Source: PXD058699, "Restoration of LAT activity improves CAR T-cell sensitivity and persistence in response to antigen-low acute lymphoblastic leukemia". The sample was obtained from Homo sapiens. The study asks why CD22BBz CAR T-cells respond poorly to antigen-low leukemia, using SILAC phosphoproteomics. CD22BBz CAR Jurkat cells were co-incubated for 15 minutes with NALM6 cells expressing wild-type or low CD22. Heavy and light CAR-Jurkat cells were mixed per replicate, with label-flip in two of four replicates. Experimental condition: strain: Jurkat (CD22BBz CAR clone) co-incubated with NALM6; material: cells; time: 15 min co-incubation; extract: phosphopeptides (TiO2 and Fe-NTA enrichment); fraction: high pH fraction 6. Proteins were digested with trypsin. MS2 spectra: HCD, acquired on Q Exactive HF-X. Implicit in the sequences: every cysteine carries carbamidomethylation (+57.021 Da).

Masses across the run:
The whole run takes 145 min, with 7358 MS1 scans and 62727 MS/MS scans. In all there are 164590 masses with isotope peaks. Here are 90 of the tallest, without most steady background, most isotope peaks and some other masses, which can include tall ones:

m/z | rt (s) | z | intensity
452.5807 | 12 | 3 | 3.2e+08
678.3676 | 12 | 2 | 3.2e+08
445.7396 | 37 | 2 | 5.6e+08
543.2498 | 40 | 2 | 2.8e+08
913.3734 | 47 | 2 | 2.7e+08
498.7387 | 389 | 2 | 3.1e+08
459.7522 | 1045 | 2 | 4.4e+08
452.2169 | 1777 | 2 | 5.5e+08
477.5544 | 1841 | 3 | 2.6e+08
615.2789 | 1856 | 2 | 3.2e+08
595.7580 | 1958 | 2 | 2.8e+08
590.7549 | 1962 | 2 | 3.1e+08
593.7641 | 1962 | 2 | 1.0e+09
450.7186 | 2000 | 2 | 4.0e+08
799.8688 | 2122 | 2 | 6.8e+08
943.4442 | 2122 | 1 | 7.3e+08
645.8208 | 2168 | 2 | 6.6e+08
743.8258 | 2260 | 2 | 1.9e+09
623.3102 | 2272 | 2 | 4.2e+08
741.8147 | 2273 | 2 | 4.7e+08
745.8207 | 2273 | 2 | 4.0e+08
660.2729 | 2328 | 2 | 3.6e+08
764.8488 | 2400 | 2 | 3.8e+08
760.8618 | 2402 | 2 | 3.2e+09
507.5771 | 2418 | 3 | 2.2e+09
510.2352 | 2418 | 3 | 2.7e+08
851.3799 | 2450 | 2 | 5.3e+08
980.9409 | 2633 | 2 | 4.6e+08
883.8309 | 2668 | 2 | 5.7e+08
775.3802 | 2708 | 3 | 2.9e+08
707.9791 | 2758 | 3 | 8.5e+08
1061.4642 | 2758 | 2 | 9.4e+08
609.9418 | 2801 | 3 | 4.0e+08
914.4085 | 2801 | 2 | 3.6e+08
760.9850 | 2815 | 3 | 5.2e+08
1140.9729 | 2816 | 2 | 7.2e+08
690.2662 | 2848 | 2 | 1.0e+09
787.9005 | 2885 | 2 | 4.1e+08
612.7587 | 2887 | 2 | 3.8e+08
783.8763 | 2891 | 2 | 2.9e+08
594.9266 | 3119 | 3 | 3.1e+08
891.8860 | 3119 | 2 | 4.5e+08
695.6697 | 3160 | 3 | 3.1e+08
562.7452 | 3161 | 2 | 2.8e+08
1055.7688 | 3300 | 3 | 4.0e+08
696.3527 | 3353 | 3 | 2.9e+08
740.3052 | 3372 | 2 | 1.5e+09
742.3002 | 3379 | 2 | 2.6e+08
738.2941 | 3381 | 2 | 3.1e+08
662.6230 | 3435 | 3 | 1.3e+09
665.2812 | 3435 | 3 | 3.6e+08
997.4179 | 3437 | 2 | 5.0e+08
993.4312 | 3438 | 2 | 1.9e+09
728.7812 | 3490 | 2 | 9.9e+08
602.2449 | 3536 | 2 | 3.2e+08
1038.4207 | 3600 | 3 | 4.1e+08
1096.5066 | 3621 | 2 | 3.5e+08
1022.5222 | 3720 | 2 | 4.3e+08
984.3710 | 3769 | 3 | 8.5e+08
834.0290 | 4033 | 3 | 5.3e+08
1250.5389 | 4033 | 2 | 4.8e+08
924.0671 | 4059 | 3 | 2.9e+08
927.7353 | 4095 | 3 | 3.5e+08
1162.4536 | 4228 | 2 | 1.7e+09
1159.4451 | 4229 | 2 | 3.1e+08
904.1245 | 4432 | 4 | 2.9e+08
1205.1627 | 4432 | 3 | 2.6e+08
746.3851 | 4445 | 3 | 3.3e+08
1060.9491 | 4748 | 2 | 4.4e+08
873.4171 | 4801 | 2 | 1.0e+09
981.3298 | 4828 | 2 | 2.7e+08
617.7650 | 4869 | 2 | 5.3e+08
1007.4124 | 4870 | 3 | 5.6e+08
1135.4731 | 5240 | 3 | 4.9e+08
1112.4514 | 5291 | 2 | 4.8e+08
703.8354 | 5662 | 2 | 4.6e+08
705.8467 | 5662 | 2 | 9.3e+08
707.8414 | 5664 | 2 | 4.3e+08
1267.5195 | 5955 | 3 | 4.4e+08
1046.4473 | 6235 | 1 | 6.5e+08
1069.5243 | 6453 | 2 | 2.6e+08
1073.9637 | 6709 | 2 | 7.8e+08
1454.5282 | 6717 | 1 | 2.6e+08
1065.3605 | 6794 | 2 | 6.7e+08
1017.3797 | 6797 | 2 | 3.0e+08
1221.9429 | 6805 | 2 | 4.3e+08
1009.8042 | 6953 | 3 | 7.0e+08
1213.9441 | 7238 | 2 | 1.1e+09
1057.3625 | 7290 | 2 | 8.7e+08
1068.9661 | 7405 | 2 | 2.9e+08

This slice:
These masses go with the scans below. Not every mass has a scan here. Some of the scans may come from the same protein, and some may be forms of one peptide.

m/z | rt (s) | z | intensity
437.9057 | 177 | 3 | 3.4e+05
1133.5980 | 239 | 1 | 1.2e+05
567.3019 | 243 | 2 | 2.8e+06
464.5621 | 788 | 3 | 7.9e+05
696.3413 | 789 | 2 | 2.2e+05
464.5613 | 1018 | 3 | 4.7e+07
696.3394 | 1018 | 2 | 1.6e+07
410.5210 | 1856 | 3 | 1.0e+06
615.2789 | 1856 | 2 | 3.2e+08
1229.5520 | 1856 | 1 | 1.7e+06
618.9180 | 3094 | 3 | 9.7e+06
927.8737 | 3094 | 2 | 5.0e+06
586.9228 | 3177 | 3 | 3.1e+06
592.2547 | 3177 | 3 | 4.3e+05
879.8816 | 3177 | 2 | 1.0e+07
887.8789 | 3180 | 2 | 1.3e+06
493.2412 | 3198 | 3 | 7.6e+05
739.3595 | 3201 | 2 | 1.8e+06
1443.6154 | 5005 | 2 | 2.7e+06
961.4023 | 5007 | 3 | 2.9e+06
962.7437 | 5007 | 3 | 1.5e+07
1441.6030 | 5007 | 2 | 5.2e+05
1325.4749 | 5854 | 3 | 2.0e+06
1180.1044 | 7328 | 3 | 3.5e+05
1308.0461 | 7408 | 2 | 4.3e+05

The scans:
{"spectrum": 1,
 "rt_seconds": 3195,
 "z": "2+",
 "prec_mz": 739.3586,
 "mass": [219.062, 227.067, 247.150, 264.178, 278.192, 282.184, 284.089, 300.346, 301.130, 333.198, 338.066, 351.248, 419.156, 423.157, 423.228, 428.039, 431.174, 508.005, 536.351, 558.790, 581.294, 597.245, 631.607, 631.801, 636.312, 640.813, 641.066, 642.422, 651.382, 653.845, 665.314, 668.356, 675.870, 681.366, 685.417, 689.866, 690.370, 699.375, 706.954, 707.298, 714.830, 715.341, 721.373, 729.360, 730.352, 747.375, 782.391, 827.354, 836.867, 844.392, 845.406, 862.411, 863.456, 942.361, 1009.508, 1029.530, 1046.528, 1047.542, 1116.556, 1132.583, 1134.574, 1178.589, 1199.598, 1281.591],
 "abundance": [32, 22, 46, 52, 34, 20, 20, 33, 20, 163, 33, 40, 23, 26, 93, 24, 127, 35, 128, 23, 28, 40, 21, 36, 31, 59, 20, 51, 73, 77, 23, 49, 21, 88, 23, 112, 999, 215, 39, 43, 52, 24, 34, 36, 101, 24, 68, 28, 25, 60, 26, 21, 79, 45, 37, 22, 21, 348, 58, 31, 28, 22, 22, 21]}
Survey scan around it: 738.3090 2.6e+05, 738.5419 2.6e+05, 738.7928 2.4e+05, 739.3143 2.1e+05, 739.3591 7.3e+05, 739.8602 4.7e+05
Peak annotations: 536.35 = y4, 651.38 = y5, 863.46 = y7, 1047.54 = y9, 264.18 = b2, 431.17 = b3, 827.35 = b7, 942.36 = b8, 423.23 = y7-H2O 2+, 1029.53 = y9-H2O, 1116.56 = y10-H3PO4, 558.79 = y10-H3PO4 2+, 247.15 = b2-NH3, 333.20 = b3-H3PO4, 597.25 = b5-H2O, 729.36 = b7-H3PO4, 844.39 = b8-H3PO4, 1199.60 = b11-H3PO4, 690.37 = precursor-H3PO4 2+, 730.35 = precursor-H2O 2+
Putative peptide: TR(+6)S(ph)PSPDDILER(+6) - 99%
From: Serine/threonine-protein kinase PRP4 homolog (PRP4K, Q13523)

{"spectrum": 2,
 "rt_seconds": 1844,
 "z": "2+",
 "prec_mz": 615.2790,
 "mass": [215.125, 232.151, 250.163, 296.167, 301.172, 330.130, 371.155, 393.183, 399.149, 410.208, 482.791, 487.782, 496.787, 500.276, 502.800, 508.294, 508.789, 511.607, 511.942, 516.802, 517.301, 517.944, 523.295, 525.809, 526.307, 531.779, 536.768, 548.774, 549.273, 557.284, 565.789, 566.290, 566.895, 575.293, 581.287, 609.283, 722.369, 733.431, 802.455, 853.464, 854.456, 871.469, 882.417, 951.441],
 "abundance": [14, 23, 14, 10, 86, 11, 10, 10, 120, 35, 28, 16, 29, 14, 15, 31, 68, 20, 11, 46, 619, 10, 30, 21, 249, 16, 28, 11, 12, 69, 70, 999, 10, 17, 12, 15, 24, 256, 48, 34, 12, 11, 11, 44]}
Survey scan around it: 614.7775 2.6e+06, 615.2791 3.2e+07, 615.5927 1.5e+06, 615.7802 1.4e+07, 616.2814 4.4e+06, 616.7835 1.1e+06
Peak annotations: 296.17 = y2, 410.21 = y3, 523.30 = y4, 733.43 = y6, 531.78 = y8 2+, 330.13 = b2, 393.18 = y3-NH3, 802.46 = y7-H3PO4, 882.42 = y7-H2O, 482.79 = y8-H3PO4 2+, 232.15 = b2-H3PO4, 399.15 = b3-H3PO4, 609.28 = b5-H3PO4, 722.37 = b6-H3PO4, 951.44 = b8-H3PO4, 566.29 = precursor-H3PO4 2+
Putative peptide: S(ph)R(+6)S(ph)PLLNDR(+6) - 99%
From: Serine/threonine-protein kinase PRP4 homolog (PRP4K, Q13523)

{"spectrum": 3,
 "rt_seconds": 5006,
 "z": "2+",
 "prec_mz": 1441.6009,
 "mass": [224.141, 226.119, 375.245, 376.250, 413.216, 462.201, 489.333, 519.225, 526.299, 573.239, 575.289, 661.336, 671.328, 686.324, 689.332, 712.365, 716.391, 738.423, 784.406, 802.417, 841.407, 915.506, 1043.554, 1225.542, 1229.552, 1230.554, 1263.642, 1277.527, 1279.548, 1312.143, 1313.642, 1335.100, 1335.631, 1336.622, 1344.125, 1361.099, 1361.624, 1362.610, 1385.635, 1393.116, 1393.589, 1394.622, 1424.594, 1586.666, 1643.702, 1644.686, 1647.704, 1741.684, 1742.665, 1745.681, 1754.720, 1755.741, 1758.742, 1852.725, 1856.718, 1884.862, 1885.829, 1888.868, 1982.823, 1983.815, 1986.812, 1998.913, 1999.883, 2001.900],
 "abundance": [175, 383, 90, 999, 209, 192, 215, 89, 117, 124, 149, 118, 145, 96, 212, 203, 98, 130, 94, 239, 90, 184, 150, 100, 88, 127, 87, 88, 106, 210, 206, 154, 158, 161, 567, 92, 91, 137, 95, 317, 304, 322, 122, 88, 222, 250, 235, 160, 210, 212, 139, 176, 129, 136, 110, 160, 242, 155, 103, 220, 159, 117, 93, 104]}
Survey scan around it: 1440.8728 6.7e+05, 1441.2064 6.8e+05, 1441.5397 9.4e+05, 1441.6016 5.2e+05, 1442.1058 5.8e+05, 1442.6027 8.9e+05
Peak annotations: 413.22 = y3, 526.30 = y4, 712.37 = y6, 841.41 = y7, 519.23 = b5, 689.33 = b7, 802.42 = b8, 915.51 = b9, 1043.55 = b10, 1263.64 = b12, 1225.54 = y11-H3PO4, 1982.82 = y17-H3PO4, 784.41 = b8-H2O, 661.34 = a7, 1983.82 = y17-H3PO4 M+1
Putative peptide: VQSGM(ox)GLILQGYES(ph)GS(ph)EEEGEIHEK - 85% or something else - 15%
From: Serine/threonine-protein kinase PRP4 homolog (PRP4K, Q13523)

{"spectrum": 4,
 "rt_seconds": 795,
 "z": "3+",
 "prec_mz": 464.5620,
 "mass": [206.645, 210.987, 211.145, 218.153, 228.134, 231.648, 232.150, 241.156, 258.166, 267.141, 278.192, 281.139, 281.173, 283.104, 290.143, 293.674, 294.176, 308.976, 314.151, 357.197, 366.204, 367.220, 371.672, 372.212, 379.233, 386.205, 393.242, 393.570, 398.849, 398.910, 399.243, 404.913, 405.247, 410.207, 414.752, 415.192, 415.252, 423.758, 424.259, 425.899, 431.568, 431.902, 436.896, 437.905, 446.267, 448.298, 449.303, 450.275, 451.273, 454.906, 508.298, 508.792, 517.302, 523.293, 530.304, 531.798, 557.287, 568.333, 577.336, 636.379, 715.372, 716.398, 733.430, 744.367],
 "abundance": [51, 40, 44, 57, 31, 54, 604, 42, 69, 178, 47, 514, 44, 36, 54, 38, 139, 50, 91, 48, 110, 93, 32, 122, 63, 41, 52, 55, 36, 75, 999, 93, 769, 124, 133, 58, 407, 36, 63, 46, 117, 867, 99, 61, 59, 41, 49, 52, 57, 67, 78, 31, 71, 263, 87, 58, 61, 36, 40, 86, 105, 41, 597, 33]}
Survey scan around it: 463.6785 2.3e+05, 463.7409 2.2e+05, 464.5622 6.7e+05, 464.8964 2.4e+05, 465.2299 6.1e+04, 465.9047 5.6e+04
Against scan 2, this peptide measures about 162.12 Da heavier. Recurring here: that scan's y3, y4 and y6.
Peak annotations: 410.21 = y3, 523.29 = y4, 636.38 = y5, 733.43 = y6, 367.22 = y6 2+, 716.40 = y6-NH3, 232.15 = b2-H3PO4, 281.14 = b4-H3PO4 2+, 386.21 = b6-H3PO4 2+, 557.29 = b9-H3PO4 2+, 431.90 = precursor-H3PO4 3+
Putative peptide: R(+6)S(ph)R(+6)S(ph)PLLNDR(+6) - 99%
From: Serine/threonine-protein kinase PRP4 homolog (PRP4K, Q13523)

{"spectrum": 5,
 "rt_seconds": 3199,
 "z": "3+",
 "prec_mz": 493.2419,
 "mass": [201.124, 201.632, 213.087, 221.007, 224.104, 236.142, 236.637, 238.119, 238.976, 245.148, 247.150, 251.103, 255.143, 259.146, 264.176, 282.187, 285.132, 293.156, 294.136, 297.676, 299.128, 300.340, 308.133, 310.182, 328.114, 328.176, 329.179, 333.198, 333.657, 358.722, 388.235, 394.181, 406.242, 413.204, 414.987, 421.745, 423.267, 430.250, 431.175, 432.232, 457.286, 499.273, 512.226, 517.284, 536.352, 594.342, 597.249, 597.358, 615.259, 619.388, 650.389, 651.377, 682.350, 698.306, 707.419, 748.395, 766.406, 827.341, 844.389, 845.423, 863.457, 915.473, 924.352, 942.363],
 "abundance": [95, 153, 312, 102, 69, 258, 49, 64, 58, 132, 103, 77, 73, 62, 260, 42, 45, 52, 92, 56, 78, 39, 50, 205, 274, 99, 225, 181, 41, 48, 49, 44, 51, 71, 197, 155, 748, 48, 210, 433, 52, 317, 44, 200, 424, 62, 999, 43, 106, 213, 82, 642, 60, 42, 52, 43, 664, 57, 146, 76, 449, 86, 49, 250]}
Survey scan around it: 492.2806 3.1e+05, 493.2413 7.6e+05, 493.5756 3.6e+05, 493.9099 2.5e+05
Same neutral mass as scan 1, at another charge and at about the same time. Recurring here: scan 1's b2, b3, b7, b8, y4, y5 and y7.
Peak annotations: 310.18 = y2, 423.27 = y3, 536.35 = y4, 651.38 = y5, 766.41 = y6, 863.46 = y7, 432.23 = y7 2+, 264.18 = b2, 431.18 = b3, 615.26 = b5, 308.13 = b5 2+, 827.34 = b7, 942.36 = b8, 293.16 = y2-NH3, 406.24 = y3-NH3, 748.40 = y6-H2O, 247.15 = b2-NH3, 333.20 = b3-H3PO4, 430.25 = b4-H3PO4, 517.28 = b5-H3PO4, 597.25 = b5-H2O, 259.15 = b5-H3PO4 2+, 299.13 = b5-H2O 2+, 844.39 = b8-H3PO4, 924.35 = b8-H2O, 213.09 = int PD, 328.11 = int PDD
Putative peptide: TR(+6)S(ph)PSPDDILER(+6) - 99%
From: Serine/threonine-protein kinase PRP4 homolog (PRP4K, Q13523)

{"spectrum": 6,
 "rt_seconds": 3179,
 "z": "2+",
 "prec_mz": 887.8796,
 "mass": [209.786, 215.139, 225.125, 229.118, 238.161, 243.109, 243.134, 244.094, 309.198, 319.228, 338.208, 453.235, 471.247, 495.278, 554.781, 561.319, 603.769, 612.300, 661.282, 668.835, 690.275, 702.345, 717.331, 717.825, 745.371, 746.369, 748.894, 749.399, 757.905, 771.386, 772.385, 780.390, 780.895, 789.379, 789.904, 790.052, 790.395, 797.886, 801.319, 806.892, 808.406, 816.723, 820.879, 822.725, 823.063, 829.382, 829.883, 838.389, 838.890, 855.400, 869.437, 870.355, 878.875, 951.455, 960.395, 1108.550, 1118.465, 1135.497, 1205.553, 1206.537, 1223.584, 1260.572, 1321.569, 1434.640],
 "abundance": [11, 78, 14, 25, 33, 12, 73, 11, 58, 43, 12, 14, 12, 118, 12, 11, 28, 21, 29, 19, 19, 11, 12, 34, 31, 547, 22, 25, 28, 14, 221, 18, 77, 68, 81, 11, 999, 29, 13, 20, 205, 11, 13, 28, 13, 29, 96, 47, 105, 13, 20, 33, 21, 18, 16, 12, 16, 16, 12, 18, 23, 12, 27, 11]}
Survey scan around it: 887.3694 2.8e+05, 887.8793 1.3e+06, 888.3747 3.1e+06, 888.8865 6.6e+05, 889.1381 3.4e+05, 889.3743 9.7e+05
Peak annotations: 319.23 = y3, 690.28 = y6, 951.46 = y8, 243.13 = b2, 471.25 = b4, 801.32 = y7-H2O, 1135.50 = y10-H3PO4, 1206.54 = y11-H3PO4, 603.77 = y11-H3PO4 2+, 1321.57 = y12-H3PO4, 661.28 = y12-H3PO4 2+, 1434.64 = y13-H3PO4, 717.83 = y13-H3PO4 2+, 225.13 = b2-H2O, 338.21 = b3-H2O, 453.24 = b4-H2O, 215.14 = a2, 838.89 = precursor-H3PO4 2+, 878.88 = precursor-H2O 2+
Putative peptide: EIIDAS(ph)DK(+4)EGM(ox)S(ph)PAK(+4) - 95%
From: Serine/threonine-protein kinase PRP4 homolog (PRP4K, Q13523)

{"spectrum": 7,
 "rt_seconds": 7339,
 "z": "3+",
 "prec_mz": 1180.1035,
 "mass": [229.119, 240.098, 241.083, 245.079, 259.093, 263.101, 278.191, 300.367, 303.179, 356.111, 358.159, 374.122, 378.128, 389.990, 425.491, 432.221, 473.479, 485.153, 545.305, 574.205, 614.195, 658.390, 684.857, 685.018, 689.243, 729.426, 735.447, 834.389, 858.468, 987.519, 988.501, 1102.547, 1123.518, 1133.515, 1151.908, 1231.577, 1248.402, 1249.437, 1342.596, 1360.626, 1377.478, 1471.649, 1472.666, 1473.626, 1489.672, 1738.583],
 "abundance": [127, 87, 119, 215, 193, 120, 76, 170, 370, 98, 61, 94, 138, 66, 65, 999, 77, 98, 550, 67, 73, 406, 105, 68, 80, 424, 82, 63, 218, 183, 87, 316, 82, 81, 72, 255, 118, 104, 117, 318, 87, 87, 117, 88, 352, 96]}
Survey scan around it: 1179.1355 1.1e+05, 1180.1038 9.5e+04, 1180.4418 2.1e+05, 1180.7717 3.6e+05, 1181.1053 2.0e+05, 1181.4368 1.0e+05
Peak annotations: 303.18 = y2, 432.22 = y3, 545.31 = y4, 658.39 = y5, 729.43 = y6, 858.47 = y7, 987.52 = y8, 1102.55 = y9, 1231.58 = y10, 1360.63 = y11, 1489.67 = y12, 229.12 = b2, 1471.65 = y12-H2O, 241.08 = int EE-H2O, 245.08 = int ED, 259.09 = int EE, 263.10 = int DF, 356.11 = int EED-H2O, 358.16 = int LED, 374.12 = int EED, 378.13 = int DFD
Putative peptide: VEQES(ph)S(ph)S(ph)DDNLEDFDVEEEDEEALIEQR - 75% or something else - 25%
From: Serine/threonine-protein kinase PRP4 homolog (PRP4K, Q13523), if the peptide is right

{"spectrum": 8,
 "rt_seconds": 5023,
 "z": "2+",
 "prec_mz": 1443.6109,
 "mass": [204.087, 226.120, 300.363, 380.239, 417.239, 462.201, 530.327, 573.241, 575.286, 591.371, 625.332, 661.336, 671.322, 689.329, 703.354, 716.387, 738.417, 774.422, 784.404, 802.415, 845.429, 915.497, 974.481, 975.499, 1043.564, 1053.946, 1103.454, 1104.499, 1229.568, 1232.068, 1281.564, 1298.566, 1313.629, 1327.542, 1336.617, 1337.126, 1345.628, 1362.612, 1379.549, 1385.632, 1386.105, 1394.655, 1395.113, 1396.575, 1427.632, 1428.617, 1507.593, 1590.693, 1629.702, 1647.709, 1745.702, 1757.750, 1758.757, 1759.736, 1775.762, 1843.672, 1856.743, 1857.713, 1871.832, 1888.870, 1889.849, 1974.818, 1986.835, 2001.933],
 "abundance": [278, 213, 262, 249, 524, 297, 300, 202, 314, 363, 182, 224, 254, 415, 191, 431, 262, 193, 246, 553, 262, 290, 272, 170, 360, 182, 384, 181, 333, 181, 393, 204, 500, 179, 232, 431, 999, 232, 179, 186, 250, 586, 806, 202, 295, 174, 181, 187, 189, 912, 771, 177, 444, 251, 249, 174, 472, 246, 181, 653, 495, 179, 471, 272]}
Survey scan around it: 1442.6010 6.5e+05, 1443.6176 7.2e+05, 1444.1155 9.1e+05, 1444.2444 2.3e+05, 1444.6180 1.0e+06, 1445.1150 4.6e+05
Against scan 3, the neutral mass is about 4.02 Da heavier. Shared peaks include that scan's b7, b8, b9 and b10. Shifted by that mass: scan 3's y3 to 417.24, y4 to 530.33, y6 to 716.39, y7 to 845.43.
Peak annotations: 417.24 = y3, 530.33 = y4, 716.39 = y6, 845.43 = y7, 974.48 = y8, 1327.54 = y11, 1843.67 = y15, 689.33 = b7, 802.42 = b8, 915.50 = b9, 1043.56 = b10, 1229.57 = y11-H3PO4, 1396.58 = y12-H3PO4, 1745.70 = y15-H3PO4, 1986.84 = y17-H3PO4, 625.33 = b7-CH4SO, 671.32 = b7-H2O, 738.42 = b8-CH4SO, 784.40 = b8-H2O, 661.34 = a7, 774.42 = a8
Putative peptide: VQSGM(ox)GLILQGYES(ph)GS(ph)EEEGEIHEK(+4) - 85% or something else - 15%
From: Serine/threonine-protein kinase PRP4 homolog (PRP4K, Q13523)

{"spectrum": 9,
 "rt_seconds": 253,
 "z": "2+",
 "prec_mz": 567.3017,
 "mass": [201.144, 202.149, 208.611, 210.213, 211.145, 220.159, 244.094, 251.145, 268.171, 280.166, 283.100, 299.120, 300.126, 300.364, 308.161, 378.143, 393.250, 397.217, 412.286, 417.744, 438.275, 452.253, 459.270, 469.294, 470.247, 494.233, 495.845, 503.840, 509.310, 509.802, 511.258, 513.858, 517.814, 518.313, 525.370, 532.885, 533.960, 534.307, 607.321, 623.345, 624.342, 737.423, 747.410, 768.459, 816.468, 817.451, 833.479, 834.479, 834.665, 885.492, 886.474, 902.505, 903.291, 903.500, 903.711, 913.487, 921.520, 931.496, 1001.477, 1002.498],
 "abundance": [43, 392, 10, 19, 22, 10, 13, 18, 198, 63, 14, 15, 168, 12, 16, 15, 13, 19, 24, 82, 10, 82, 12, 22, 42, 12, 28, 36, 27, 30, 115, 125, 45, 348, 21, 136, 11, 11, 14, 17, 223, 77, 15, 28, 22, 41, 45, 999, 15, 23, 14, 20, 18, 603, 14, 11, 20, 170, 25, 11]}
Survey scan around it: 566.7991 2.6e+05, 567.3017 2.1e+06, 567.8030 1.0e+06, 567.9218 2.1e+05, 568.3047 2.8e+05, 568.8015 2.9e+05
Peak annotations: 268.17 = y2, 397.22 = y3, 511.26 = y4, 624.34 = y5, 737.42 = y6, 834.48 = y7, 417.74 = y7 2+, 1001.48 = y8, 300.13 = b2, 623.35 = b5, 251.15 = y2-NH3, 494.23 = y4-NH3, 816.47 = y7-H2O, 817.45 = y7-NH3, 903.50 = y8-H3PO4, 452.25 = y8-H3PO4 2+, 202.15 = b2-H3PO4, 283.10 = b2-NH3, 412.29 = b4-H3PO4, 525.37 = b5-H3PO4, 768.46 = b7-H3PO4, 518.31 = precursor-H3PO4 2+, 211.15 = int PI, 244.09 = int NE, 378.14 = int S(ph)PI, 438.28 = int PIIN
Putative peptide: K(+4)S(ph)PIINESR(+6) - 99%
From: Serine/threonine-protein kinase PRP4 homolog (PRP4K, Q13523)

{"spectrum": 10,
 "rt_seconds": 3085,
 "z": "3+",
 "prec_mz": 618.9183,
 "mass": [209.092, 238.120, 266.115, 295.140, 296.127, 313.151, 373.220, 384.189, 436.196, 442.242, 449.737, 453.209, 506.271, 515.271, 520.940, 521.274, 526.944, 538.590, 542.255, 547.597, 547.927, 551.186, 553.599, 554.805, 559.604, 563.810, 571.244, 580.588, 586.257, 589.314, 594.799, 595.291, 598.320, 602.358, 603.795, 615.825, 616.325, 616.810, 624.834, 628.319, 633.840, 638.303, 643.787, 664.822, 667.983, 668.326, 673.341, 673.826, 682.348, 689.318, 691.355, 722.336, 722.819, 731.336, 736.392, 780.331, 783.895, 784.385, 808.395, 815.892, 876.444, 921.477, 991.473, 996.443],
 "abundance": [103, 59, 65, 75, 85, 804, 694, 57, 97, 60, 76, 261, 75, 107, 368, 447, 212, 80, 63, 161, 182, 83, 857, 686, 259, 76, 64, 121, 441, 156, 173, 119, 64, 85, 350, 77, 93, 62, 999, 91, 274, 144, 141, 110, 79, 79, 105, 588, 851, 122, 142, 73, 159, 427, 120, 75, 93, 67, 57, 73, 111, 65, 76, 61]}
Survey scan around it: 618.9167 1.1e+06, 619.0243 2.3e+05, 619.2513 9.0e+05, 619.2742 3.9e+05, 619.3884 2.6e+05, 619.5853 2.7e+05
Peak annotations: 373.22 = y3, 996.44 = y7, 603.80 = y9 2+, 722.82 = y11 2+, 780.33 = y12 2+, 442.24 = y4-H3PO4, 628.32 = y5-H3PO4, 449.74 = y7-H3PO4 2+, 506.27 = y8-H3PO4 2+, 554.81 = y9-H3PO4 2+, 594.80 = y9-H2O 2+, 638.30 = y10-H3PO4 2+, 673.83 = y11-H3PO4 2+, 731.34 = y12-H3PO4 2+, 313.15 = b3-H3PO4, 384.19 = b4-H3PO4, 551.19 = b5-H3PO4, 586.26 = precursor-H3PO4 3+
Putative peptide: S(ph)KDAS(ph)PINRWS(ph)PTR - 98%
From: Serine/threonine-protein kinase PRP4 homolog (PRP4K, Q13523)

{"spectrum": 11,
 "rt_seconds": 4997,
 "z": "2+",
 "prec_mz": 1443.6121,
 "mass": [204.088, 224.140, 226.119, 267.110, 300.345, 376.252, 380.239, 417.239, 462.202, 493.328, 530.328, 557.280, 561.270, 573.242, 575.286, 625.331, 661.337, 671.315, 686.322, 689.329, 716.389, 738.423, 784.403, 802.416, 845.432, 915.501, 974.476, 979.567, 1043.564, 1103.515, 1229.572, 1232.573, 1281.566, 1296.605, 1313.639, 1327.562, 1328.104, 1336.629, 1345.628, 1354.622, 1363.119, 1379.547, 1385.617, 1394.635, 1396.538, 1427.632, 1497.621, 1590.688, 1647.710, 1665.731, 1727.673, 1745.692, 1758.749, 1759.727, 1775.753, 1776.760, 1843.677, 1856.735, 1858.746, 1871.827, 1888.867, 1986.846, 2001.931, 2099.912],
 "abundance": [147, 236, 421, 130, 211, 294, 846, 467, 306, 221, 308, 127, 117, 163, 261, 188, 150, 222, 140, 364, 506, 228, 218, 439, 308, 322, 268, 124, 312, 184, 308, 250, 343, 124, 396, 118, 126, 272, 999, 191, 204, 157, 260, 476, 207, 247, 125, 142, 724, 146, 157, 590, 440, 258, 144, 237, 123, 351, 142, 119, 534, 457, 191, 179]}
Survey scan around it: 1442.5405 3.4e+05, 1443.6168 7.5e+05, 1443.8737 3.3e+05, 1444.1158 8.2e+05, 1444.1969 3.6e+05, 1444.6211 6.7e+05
Same precursor as scan 8 and at about the same time. The peaks in common include scan 8's b10, y3, y4, y6, y7, y8, y11 and y15.
Peak annotations: 417.24 = y3, 530.33 = y4, 716.39 = y6, 845.43 = y7, 974.48 = y8, 1103.52 = y9, 1327.56 = y11, 1843.68 = y15, 689.33 = b7, 802.42 = b8, 915.50 = b9, 1043.56 = b10, 1229.57 = y11-H3PO4, 1396.54 = y12-H3PO4, 1745.69 = y15-H3PO4, 1986.85 = y17-H3PO4, 2099.91 = y18-H3PO4, 625.33 = b7-CH4SO, 671.32 = b7-H2O, 784.40 = b8-H2O, 979.57 = b10-CH4SO, 661.34 = a7, 1394.64 = precursor-H3PO4 2+
Putative peptide: VQSGM(ox)GLILQGYES(ph)GS(ph)EEEGEIHEK(+4) - 80% or VQSGM(ox)GLILQGY(ph)ESGS(ph)EEEGEIHEK(+4) - 15%
From: Serine/threonine-protein kinase PRP4 homolog (PRP4K, Q13523)

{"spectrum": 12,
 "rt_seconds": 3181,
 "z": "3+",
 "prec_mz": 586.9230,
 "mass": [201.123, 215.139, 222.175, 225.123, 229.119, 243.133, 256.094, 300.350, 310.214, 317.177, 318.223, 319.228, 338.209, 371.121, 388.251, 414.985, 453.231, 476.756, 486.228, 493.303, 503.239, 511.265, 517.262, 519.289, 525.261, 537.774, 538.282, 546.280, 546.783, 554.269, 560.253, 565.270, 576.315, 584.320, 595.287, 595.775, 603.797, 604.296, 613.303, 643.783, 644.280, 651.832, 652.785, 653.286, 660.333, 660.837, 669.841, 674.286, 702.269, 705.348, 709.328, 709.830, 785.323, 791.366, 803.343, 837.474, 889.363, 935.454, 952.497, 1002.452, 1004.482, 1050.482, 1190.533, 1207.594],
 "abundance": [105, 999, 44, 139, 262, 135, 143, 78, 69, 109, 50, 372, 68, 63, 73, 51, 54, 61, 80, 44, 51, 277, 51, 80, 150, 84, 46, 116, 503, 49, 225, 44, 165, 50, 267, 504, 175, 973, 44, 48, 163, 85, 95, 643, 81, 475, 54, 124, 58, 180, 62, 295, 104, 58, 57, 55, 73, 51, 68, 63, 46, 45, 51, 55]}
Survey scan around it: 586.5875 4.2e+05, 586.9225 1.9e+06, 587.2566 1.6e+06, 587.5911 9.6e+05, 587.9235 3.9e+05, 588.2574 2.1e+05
Compared with scan 6, the neutral mass is about 16.00 Da lighter. The peaks in common include scan 6's b2 and y3. Shifted by that mass: that scan's y6 to 674.29, y8 to 935.45.
Peak annotations: 222.18 = y2, 319.23 = y3, 486.23 = y4, 674.29 = y6, 803.34 = y7, 935.45 = y8, 1050.48 = y9, 702.27 = y12 2+, 243.13 = b2, 388.25 = y4-H3PO4, 519.29 = y5-H3PO4, 576.32 = y6-H3PO4, 705.35 = y7-H3PO4, 785.32 = y7-H2O, 837.47 = y8-H3PO4, 952.50 = y9-H3PO4, 476.76 = y9-H3PO4 2+, 560.25 = y10-H3PO4 2+, 1190.53 = y11-H3PO4, 595.78 = y11-H3PO4 2+, 653.29 = y12-H3PO4 2+, 709.83 = y13-H3PO4 2+, 225.12 = b2-H2O, 338.21 = b3-H2O, 453.23 = b4-H2O, 215.14 = a2, 554.27 = precursor-H3PO4 3+, 201.12 = int ID-CO, 229.12 = int ID
Putative peptide: EIIDAS(ph)DK(+4)EGMS(ph)PAK(+4) - 99%
From: Serine/threonine-protein kinase PRP4 homolog (PRP4K, Q13523)

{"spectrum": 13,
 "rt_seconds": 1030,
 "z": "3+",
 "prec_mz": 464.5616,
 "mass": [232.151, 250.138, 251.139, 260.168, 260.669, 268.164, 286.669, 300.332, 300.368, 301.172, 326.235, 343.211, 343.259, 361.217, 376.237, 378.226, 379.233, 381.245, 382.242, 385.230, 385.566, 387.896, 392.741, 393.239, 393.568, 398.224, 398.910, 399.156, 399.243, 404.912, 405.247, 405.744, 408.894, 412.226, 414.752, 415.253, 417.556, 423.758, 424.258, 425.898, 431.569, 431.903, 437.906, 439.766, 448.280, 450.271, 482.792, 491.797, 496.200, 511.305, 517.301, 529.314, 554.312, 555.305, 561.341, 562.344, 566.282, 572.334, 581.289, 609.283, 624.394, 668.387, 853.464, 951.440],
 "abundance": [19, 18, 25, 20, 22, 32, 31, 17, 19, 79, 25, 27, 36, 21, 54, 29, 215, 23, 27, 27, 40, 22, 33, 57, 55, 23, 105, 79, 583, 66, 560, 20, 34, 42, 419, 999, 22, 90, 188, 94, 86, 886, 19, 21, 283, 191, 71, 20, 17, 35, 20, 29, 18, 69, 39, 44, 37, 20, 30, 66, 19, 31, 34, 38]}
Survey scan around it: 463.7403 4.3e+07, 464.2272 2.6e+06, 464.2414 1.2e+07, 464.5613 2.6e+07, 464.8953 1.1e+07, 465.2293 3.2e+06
Peak annotations: 343.26 = y2, 572.33 = y4, 286.67 = y4 2+, 343.21 = y5 2+, 448.28 = y7 2+, 408.89 = y9 3+, 326.24 = y2-NH3, 555.31 = y4-NH3, 668.39 = y5-NH3, 439.77 = y7-NH3 2+, 482.79 = y8-H3PO4 2+, 232.15 = b2-H3PO4, 496.20 = b4-H3PO4, 609.28 = b5-H3PO4, 951.44 = b8-H3PO4, 431.90 = precursor-H3PO4 3+
Putative peptide: S(ph)R(+6)S(ph)PLLNDR(+6)R(+6) - 95%
From: Serine/threonine-protein kinase PRP4 homolog (PRP4K, Q13523)

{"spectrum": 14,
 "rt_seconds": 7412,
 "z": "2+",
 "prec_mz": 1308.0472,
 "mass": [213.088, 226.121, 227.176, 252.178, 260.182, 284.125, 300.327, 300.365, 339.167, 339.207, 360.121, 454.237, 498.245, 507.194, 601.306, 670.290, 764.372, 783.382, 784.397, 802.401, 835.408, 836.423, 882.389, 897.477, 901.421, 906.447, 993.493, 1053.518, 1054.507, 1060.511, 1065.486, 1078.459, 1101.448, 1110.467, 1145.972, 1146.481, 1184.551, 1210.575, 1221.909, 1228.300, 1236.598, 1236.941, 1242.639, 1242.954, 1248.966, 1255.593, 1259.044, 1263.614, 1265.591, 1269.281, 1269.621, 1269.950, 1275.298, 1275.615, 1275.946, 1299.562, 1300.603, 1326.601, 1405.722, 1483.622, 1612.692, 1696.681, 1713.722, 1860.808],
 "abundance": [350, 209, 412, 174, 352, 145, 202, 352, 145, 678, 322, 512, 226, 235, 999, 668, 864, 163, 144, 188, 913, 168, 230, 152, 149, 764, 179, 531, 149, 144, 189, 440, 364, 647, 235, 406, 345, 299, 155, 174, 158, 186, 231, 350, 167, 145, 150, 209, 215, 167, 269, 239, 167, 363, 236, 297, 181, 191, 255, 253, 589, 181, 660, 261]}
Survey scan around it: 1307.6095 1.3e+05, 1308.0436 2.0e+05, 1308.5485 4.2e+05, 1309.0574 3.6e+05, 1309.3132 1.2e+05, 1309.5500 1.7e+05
Peak annotations: 252.18 = y2, 339.21 = y3, 454.24 = y4, 601.31 = y5, 764.37 = y6, 835.41 = y7, 906.45 = y8, 1053.52 = y9, 1184.55 = y10, 227.18 = b2, 1483.62 = y13-H3PO4, 1612.69 = y14-H3PO4, 1713.72 = y15-H3PO4, 1860.81 = y16-H3PO4, 1110.47 = y19-H3PO4 2+, 1145.97 = y20-H3PO4 2+, 213.09 = int PD, 284.13 = int APD, 360.12 = int PDM(ox), 507.19 = int PDM(ox)F, 1146.48 = y20-H3PO4 2+ M+1
Putative peptide: LLAPDM(ox)FTES(ph)DDMFAAYFDSAR(+6) - 98%
From: Serine/threonine-protein kinase PRP4 homolog (PRP4K, Q13523)

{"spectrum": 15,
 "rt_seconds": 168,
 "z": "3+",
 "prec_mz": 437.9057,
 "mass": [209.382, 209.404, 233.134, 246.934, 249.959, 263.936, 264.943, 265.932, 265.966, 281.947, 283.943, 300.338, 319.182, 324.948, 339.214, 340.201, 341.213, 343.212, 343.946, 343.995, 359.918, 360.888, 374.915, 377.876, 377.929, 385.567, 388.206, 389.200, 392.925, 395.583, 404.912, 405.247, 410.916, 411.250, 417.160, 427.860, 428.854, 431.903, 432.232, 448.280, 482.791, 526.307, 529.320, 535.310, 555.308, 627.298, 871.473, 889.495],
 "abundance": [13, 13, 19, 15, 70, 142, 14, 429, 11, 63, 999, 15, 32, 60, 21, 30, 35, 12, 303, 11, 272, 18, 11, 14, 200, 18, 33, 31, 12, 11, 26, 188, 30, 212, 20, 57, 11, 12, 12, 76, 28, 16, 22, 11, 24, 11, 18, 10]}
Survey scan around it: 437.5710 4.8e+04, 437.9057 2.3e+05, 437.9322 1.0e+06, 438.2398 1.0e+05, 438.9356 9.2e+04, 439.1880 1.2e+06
Peak annotations: 343.21 = y5 2+, 448.28 = y7 2+, 417.16 = b3, 627.30 = b5, 555.31 = y4-NH3, 482.79 = y8-H3PO4 2+, 233.13 = b2-NH3, 319.18 = b3-H3PO4, 529.32 = b5-H3PO4, 871.47 = b8-H3PO4, 405.25 = precursor-H3PO4 3+, 431.90 = precursor-H2O 3+, 432.23 = precursor-NH3 3+
Putative peptide: SR(+6)S(ph)PLLNDR(+6)R(+6) - 45% or something else - 55%
From: Serine/threonine-protein kinase PRP4 homolog (PRP4K, Q13523), if the peptide is right

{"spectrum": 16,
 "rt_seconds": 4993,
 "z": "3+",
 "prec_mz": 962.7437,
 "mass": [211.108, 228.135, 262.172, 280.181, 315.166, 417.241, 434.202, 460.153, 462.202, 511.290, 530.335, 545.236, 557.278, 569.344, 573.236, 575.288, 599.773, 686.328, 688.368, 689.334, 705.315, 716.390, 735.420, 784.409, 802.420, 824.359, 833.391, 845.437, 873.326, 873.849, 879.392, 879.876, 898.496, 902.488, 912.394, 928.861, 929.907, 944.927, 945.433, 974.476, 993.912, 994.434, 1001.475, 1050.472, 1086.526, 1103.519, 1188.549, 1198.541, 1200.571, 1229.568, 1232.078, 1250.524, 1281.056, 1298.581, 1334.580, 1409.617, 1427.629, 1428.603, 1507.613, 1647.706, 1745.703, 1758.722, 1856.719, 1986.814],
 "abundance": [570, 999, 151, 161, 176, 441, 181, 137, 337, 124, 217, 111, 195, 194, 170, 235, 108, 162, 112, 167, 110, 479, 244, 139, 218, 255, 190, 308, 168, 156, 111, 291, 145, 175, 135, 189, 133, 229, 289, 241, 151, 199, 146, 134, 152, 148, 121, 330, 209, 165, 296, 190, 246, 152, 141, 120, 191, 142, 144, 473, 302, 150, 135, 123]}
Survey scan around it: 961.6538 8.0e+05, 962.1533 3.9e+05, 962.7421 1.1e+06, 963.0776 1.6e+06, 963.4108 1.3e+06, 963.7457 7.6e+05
Same neutral mass as scan 8, in a different charge state and at about the same time. Shared peaks include that scan's b7, b8, y3, y6, y7 and y8.
Peak annotations: 280.18 = y2, 417.24 = y3, 716.39 = y6, 845.44 = y7, 974.48 = y8, 1103.52 = y9, 228.14 = b2, 315.17 = b3, 689.33 = b7, 802.42 = b8, 262.17 = y2-H2O, 1229.57 = y11-H3PO4, 1745.70 = y15-H3PO4, 1986.81 = y17-H3PO4, 993.91 = y17-H3PO4 2+, 1050.47 = y18-H3PO4 2+, 1281.06 = y23-H3PO4 2+, 211.11 = b2-NH3, 784.41 = b8-H2O
Putative peptide: VQSGM(ox)GLILQGYES(ph)GS(ph)EEEGEIHEK(+4) - 75% or VQSGM(ox)GLILQGY(ph)ESGS(ph)EEEGEIHEK(+4) - 15% or VQSGM(ox)GLILQGY(ph)ES(ph)GSEEEGEIHEK(+4) - 5%
From: Serine/threonine-protein kinase PRP4 homolog (PRP4K, Q13523)

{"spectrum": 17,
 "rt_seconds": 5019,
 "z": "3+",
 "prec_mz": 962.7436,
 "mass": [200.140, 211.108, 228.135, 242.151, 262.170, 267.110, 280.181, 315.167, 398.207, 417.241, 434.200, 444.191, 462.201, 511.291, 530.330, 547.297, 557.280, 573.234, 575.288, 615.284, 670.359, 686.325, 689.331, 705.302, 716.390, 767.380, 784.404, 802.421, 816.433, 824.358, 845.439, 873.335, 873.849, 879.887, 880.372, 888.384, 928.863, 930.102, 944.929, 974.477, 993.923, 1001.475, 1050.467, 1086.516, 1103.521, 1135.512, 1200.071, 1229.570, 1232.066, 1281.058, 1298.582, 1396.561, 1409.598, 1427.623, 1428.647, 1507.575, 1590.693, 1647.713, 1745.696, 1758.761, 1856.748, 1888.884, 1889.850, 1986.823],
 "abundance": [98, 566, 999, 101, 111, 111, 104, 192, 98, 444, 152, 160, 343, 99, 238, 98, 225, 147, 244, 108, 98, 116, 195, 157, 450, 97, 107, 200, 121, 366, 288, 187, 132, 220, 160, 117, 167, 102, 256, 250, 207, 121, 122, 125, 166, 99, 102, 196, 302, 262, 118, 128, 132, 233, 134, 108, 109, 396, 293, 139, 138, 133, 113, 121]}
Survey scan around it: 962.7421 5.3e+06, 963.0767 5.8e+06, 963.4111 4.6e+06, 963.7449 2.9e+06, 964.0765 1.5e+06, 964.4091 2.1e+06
Same neutral mass as scan 8, in a different charge state and at about the same time. Shared peaks include that scan's b7, b8, y3, y4, y6, y7 and y8.
Peak annotations: 280.18 = y2, 417.24 = y3, 530.33 = y4, 716.39 = y6, 845.44 = y7, 974.48 = y8, 1103.52 = y9, 228.14 = b2, 315.17 = b3, 689.33 = b7, 802.42 = b8, 262.17 = y2-H2O, 1229.57 = y11-H3PO4, 615.28 = y11-H3PO4 2+, 1396.56 = y12-H3PO4, 1745.70 = y15-H3PO4, 1986.82 = y17-H3PO4, 993.92 = y17-H3PO4 2+, 1050.47 = y18-H3PO4 2+, 1135.51 = y20-H3PO4 2+, 1281.06 = y23-H3PO4 2+, 211.11 = b2-NH3, 784.40 = b8-H2O, 200.14 = a2, 242.15 = int LQ, 267.11 = int HE
Putative peptide: VQSGM(ox)GLILQGYES(ph)GS(ph)EEEGEIHEK(+4) - 95% or VQSGM(ox)GLILQGY(ph)ESGS(ph)EEEGEIHEK(+4) - 5%
From: Serine/threonine-protein kinase PRP4 homolog (PRP4K, Q13523)

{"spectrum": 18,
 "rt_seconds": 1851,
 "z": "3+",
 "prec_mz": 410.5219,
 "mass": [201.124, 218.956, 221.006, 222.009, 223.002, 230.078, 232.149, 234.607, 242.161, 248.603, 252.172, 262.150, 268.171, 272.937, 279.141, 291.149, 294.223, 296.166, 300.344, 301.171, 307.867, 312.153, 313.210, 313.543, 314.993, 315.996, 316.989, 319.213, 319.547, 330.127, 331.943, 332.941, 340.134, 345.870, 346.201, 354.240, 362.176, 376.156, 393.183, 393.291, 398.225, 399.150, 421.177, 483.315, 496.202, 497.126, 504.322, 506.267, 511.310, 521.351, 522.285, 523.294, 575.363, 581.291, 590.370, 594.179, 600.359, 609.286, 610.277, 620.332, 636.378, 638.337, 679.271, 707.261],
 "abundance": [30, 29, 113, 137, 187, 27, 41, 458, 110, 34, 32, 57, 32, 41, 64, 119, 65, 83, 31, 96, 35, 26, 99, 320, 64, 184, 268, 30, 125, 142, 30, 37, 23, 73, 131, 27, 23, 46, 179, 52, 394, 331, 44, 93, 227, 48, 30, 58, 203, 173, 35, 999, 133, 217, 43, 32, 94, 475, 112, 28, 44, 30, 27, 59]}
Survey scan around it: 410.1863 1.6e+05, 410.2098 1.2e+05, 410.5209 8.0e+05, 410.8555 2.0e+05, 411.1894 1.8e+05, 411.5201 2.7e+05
The same neutral mass as scan 2, in a different charge state and at about the same time. The peaks in common include that scan's b2, y2 and y4.
Peak annotations: 296.17 = y2, 523.29 = y4, 262.15 = y4 2+, 636.38 = y5, 330.13 = b2, 497.13 = b3, 594.18 = b4, 707.26 = b5, 279.14 = y2-NH3, 393.18 = y3-NH3, 506.27 = y4-NH3, 232.15 = b2-H3PO4, 399.15 = b3-H3PO4, 496.20 = b4-H3PO4, 248.60 = b4-H3PO4 2+, 609.29 = b5-H3PO4, 679.27 = a5
Putative peptide: S(ph)R(+6)S(ph)PLLNDR(+6) - 99%
From: Serine/threonine-protein kinase PRP4 homolog (PRP4K, Q13523)

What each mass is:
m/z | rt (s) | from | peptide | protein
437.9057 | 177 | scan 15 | SR(+6)S(ph)PLLNDR(+6)R(+6) (only a guess) | PRP4K, if the peptide is right
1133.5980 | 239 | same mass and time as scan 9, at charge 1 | K(+4)S(ph)PIINESR(+6) | PRP4K
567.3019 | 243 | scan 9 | K(+4)S(ph)PIINESR(+6) | PRP4K
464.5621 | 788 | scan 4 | R(+6)S(ph)R(+6)S(ph)PLLNDR(+6) | PRP4K
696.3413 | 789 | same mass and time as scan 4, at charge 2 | R(+6)S(ph)R(+6)S(ph)PLLNDR(+6) | PRP4K
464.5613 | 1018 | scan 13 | S(ph)R(+6)S(ph)PLLNDR(+6)R(+6) | PRP4K
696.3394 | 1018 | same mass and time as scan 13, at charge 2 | S(ph)R(+6)S(ph)PLLNDR(+6)R(+6) | PRP4K
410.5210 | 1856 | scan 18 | S(ph)R(+6)S(ph)PLLNDR(+6) | PRP4K
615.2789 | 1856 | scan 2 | S(ph)R(+6)S(ph)PLLNDR(+6) | PRP4K
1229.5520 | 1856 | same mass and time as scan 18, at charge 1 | S(ph)R(+6)S(ph)PLLNDR(+6) | PRP4K
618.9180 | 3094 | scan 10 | S(ph)KDAS(ph)PINRWS(ph)PTR | PRP4K
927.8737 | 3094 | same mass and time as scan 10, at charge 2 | S(ph)KDAS(ph)PINRWS(ph)PTR | PRP4K
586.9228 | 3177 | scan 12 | EIIDAS(ph)DK(+4)EGMS(ph)PAK(+4) | PRP4K
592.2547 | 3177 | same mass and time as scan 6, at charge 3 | EIIDAS(ph)DK(+4)EGM(ox)S(ph)PAK(+4) | PRP4K
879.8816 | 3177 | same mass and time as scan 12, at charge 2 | EIIDAS(ph)DK(+4)EGMS(ph)PAK(+4) | PRP4K
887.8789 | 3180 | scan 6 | EIIDAS(ph)DK(+4)EGM(ox)S(ph)PAK(+4) | PRP4K
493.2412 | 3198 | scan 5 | TR(+6)S(ph)PSPDDILER(+6) | PRP4K
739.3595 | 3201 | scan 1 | TR(+6)S(ph)PSPDDILER(+6) | PRP4K
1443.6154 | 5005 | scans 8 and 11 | VQSGM(ox)GLILQGYES(ph)GS(ph)EEEGEIHEK(+4) | PRP4K
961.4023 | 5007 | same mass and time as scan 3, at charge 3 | VQSGM(ox)GLILQGYES(ph)GS(ph)EEEGEIHEK | PRP4K
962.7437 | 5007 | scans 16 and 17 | VQSGM(ox)GLILQGYES(ph)GS(ph)EEEGEIHEK(+4) (site uncertain) | PRP4K
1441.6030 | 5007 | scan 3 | VQSGM(ox)GLILQGYES(ph)GS(ph)EEEGEIHEK | PRP4K
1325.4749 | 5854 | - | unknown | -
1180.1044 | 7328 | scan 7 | VEQES(ph)S(ph)S(ph)DDNLEDFDVEEEDEEALIEQR (uncertain) | PRP4K, if the peptide is right
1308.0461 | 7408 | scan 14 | LLAPDM(ox)FTES(ph)DDMFAAYFDSAR(+6) | PRP4K

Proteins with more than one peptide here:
- Scans 1, 2, 3, 4, 5, 6, 8, 9, 10, 11, 12, 13, 14, 16, 17 and 18: 9 peptides of Serine/threonine-protein kinase PRP4 homolog (PRP4K, Q13523). These scans cover residues 82-96, 129-153, 276-284, 365-375, 427-440, 576-587 and 627-648 of its 1007 residues. Scans 7 and 15 may belong here too.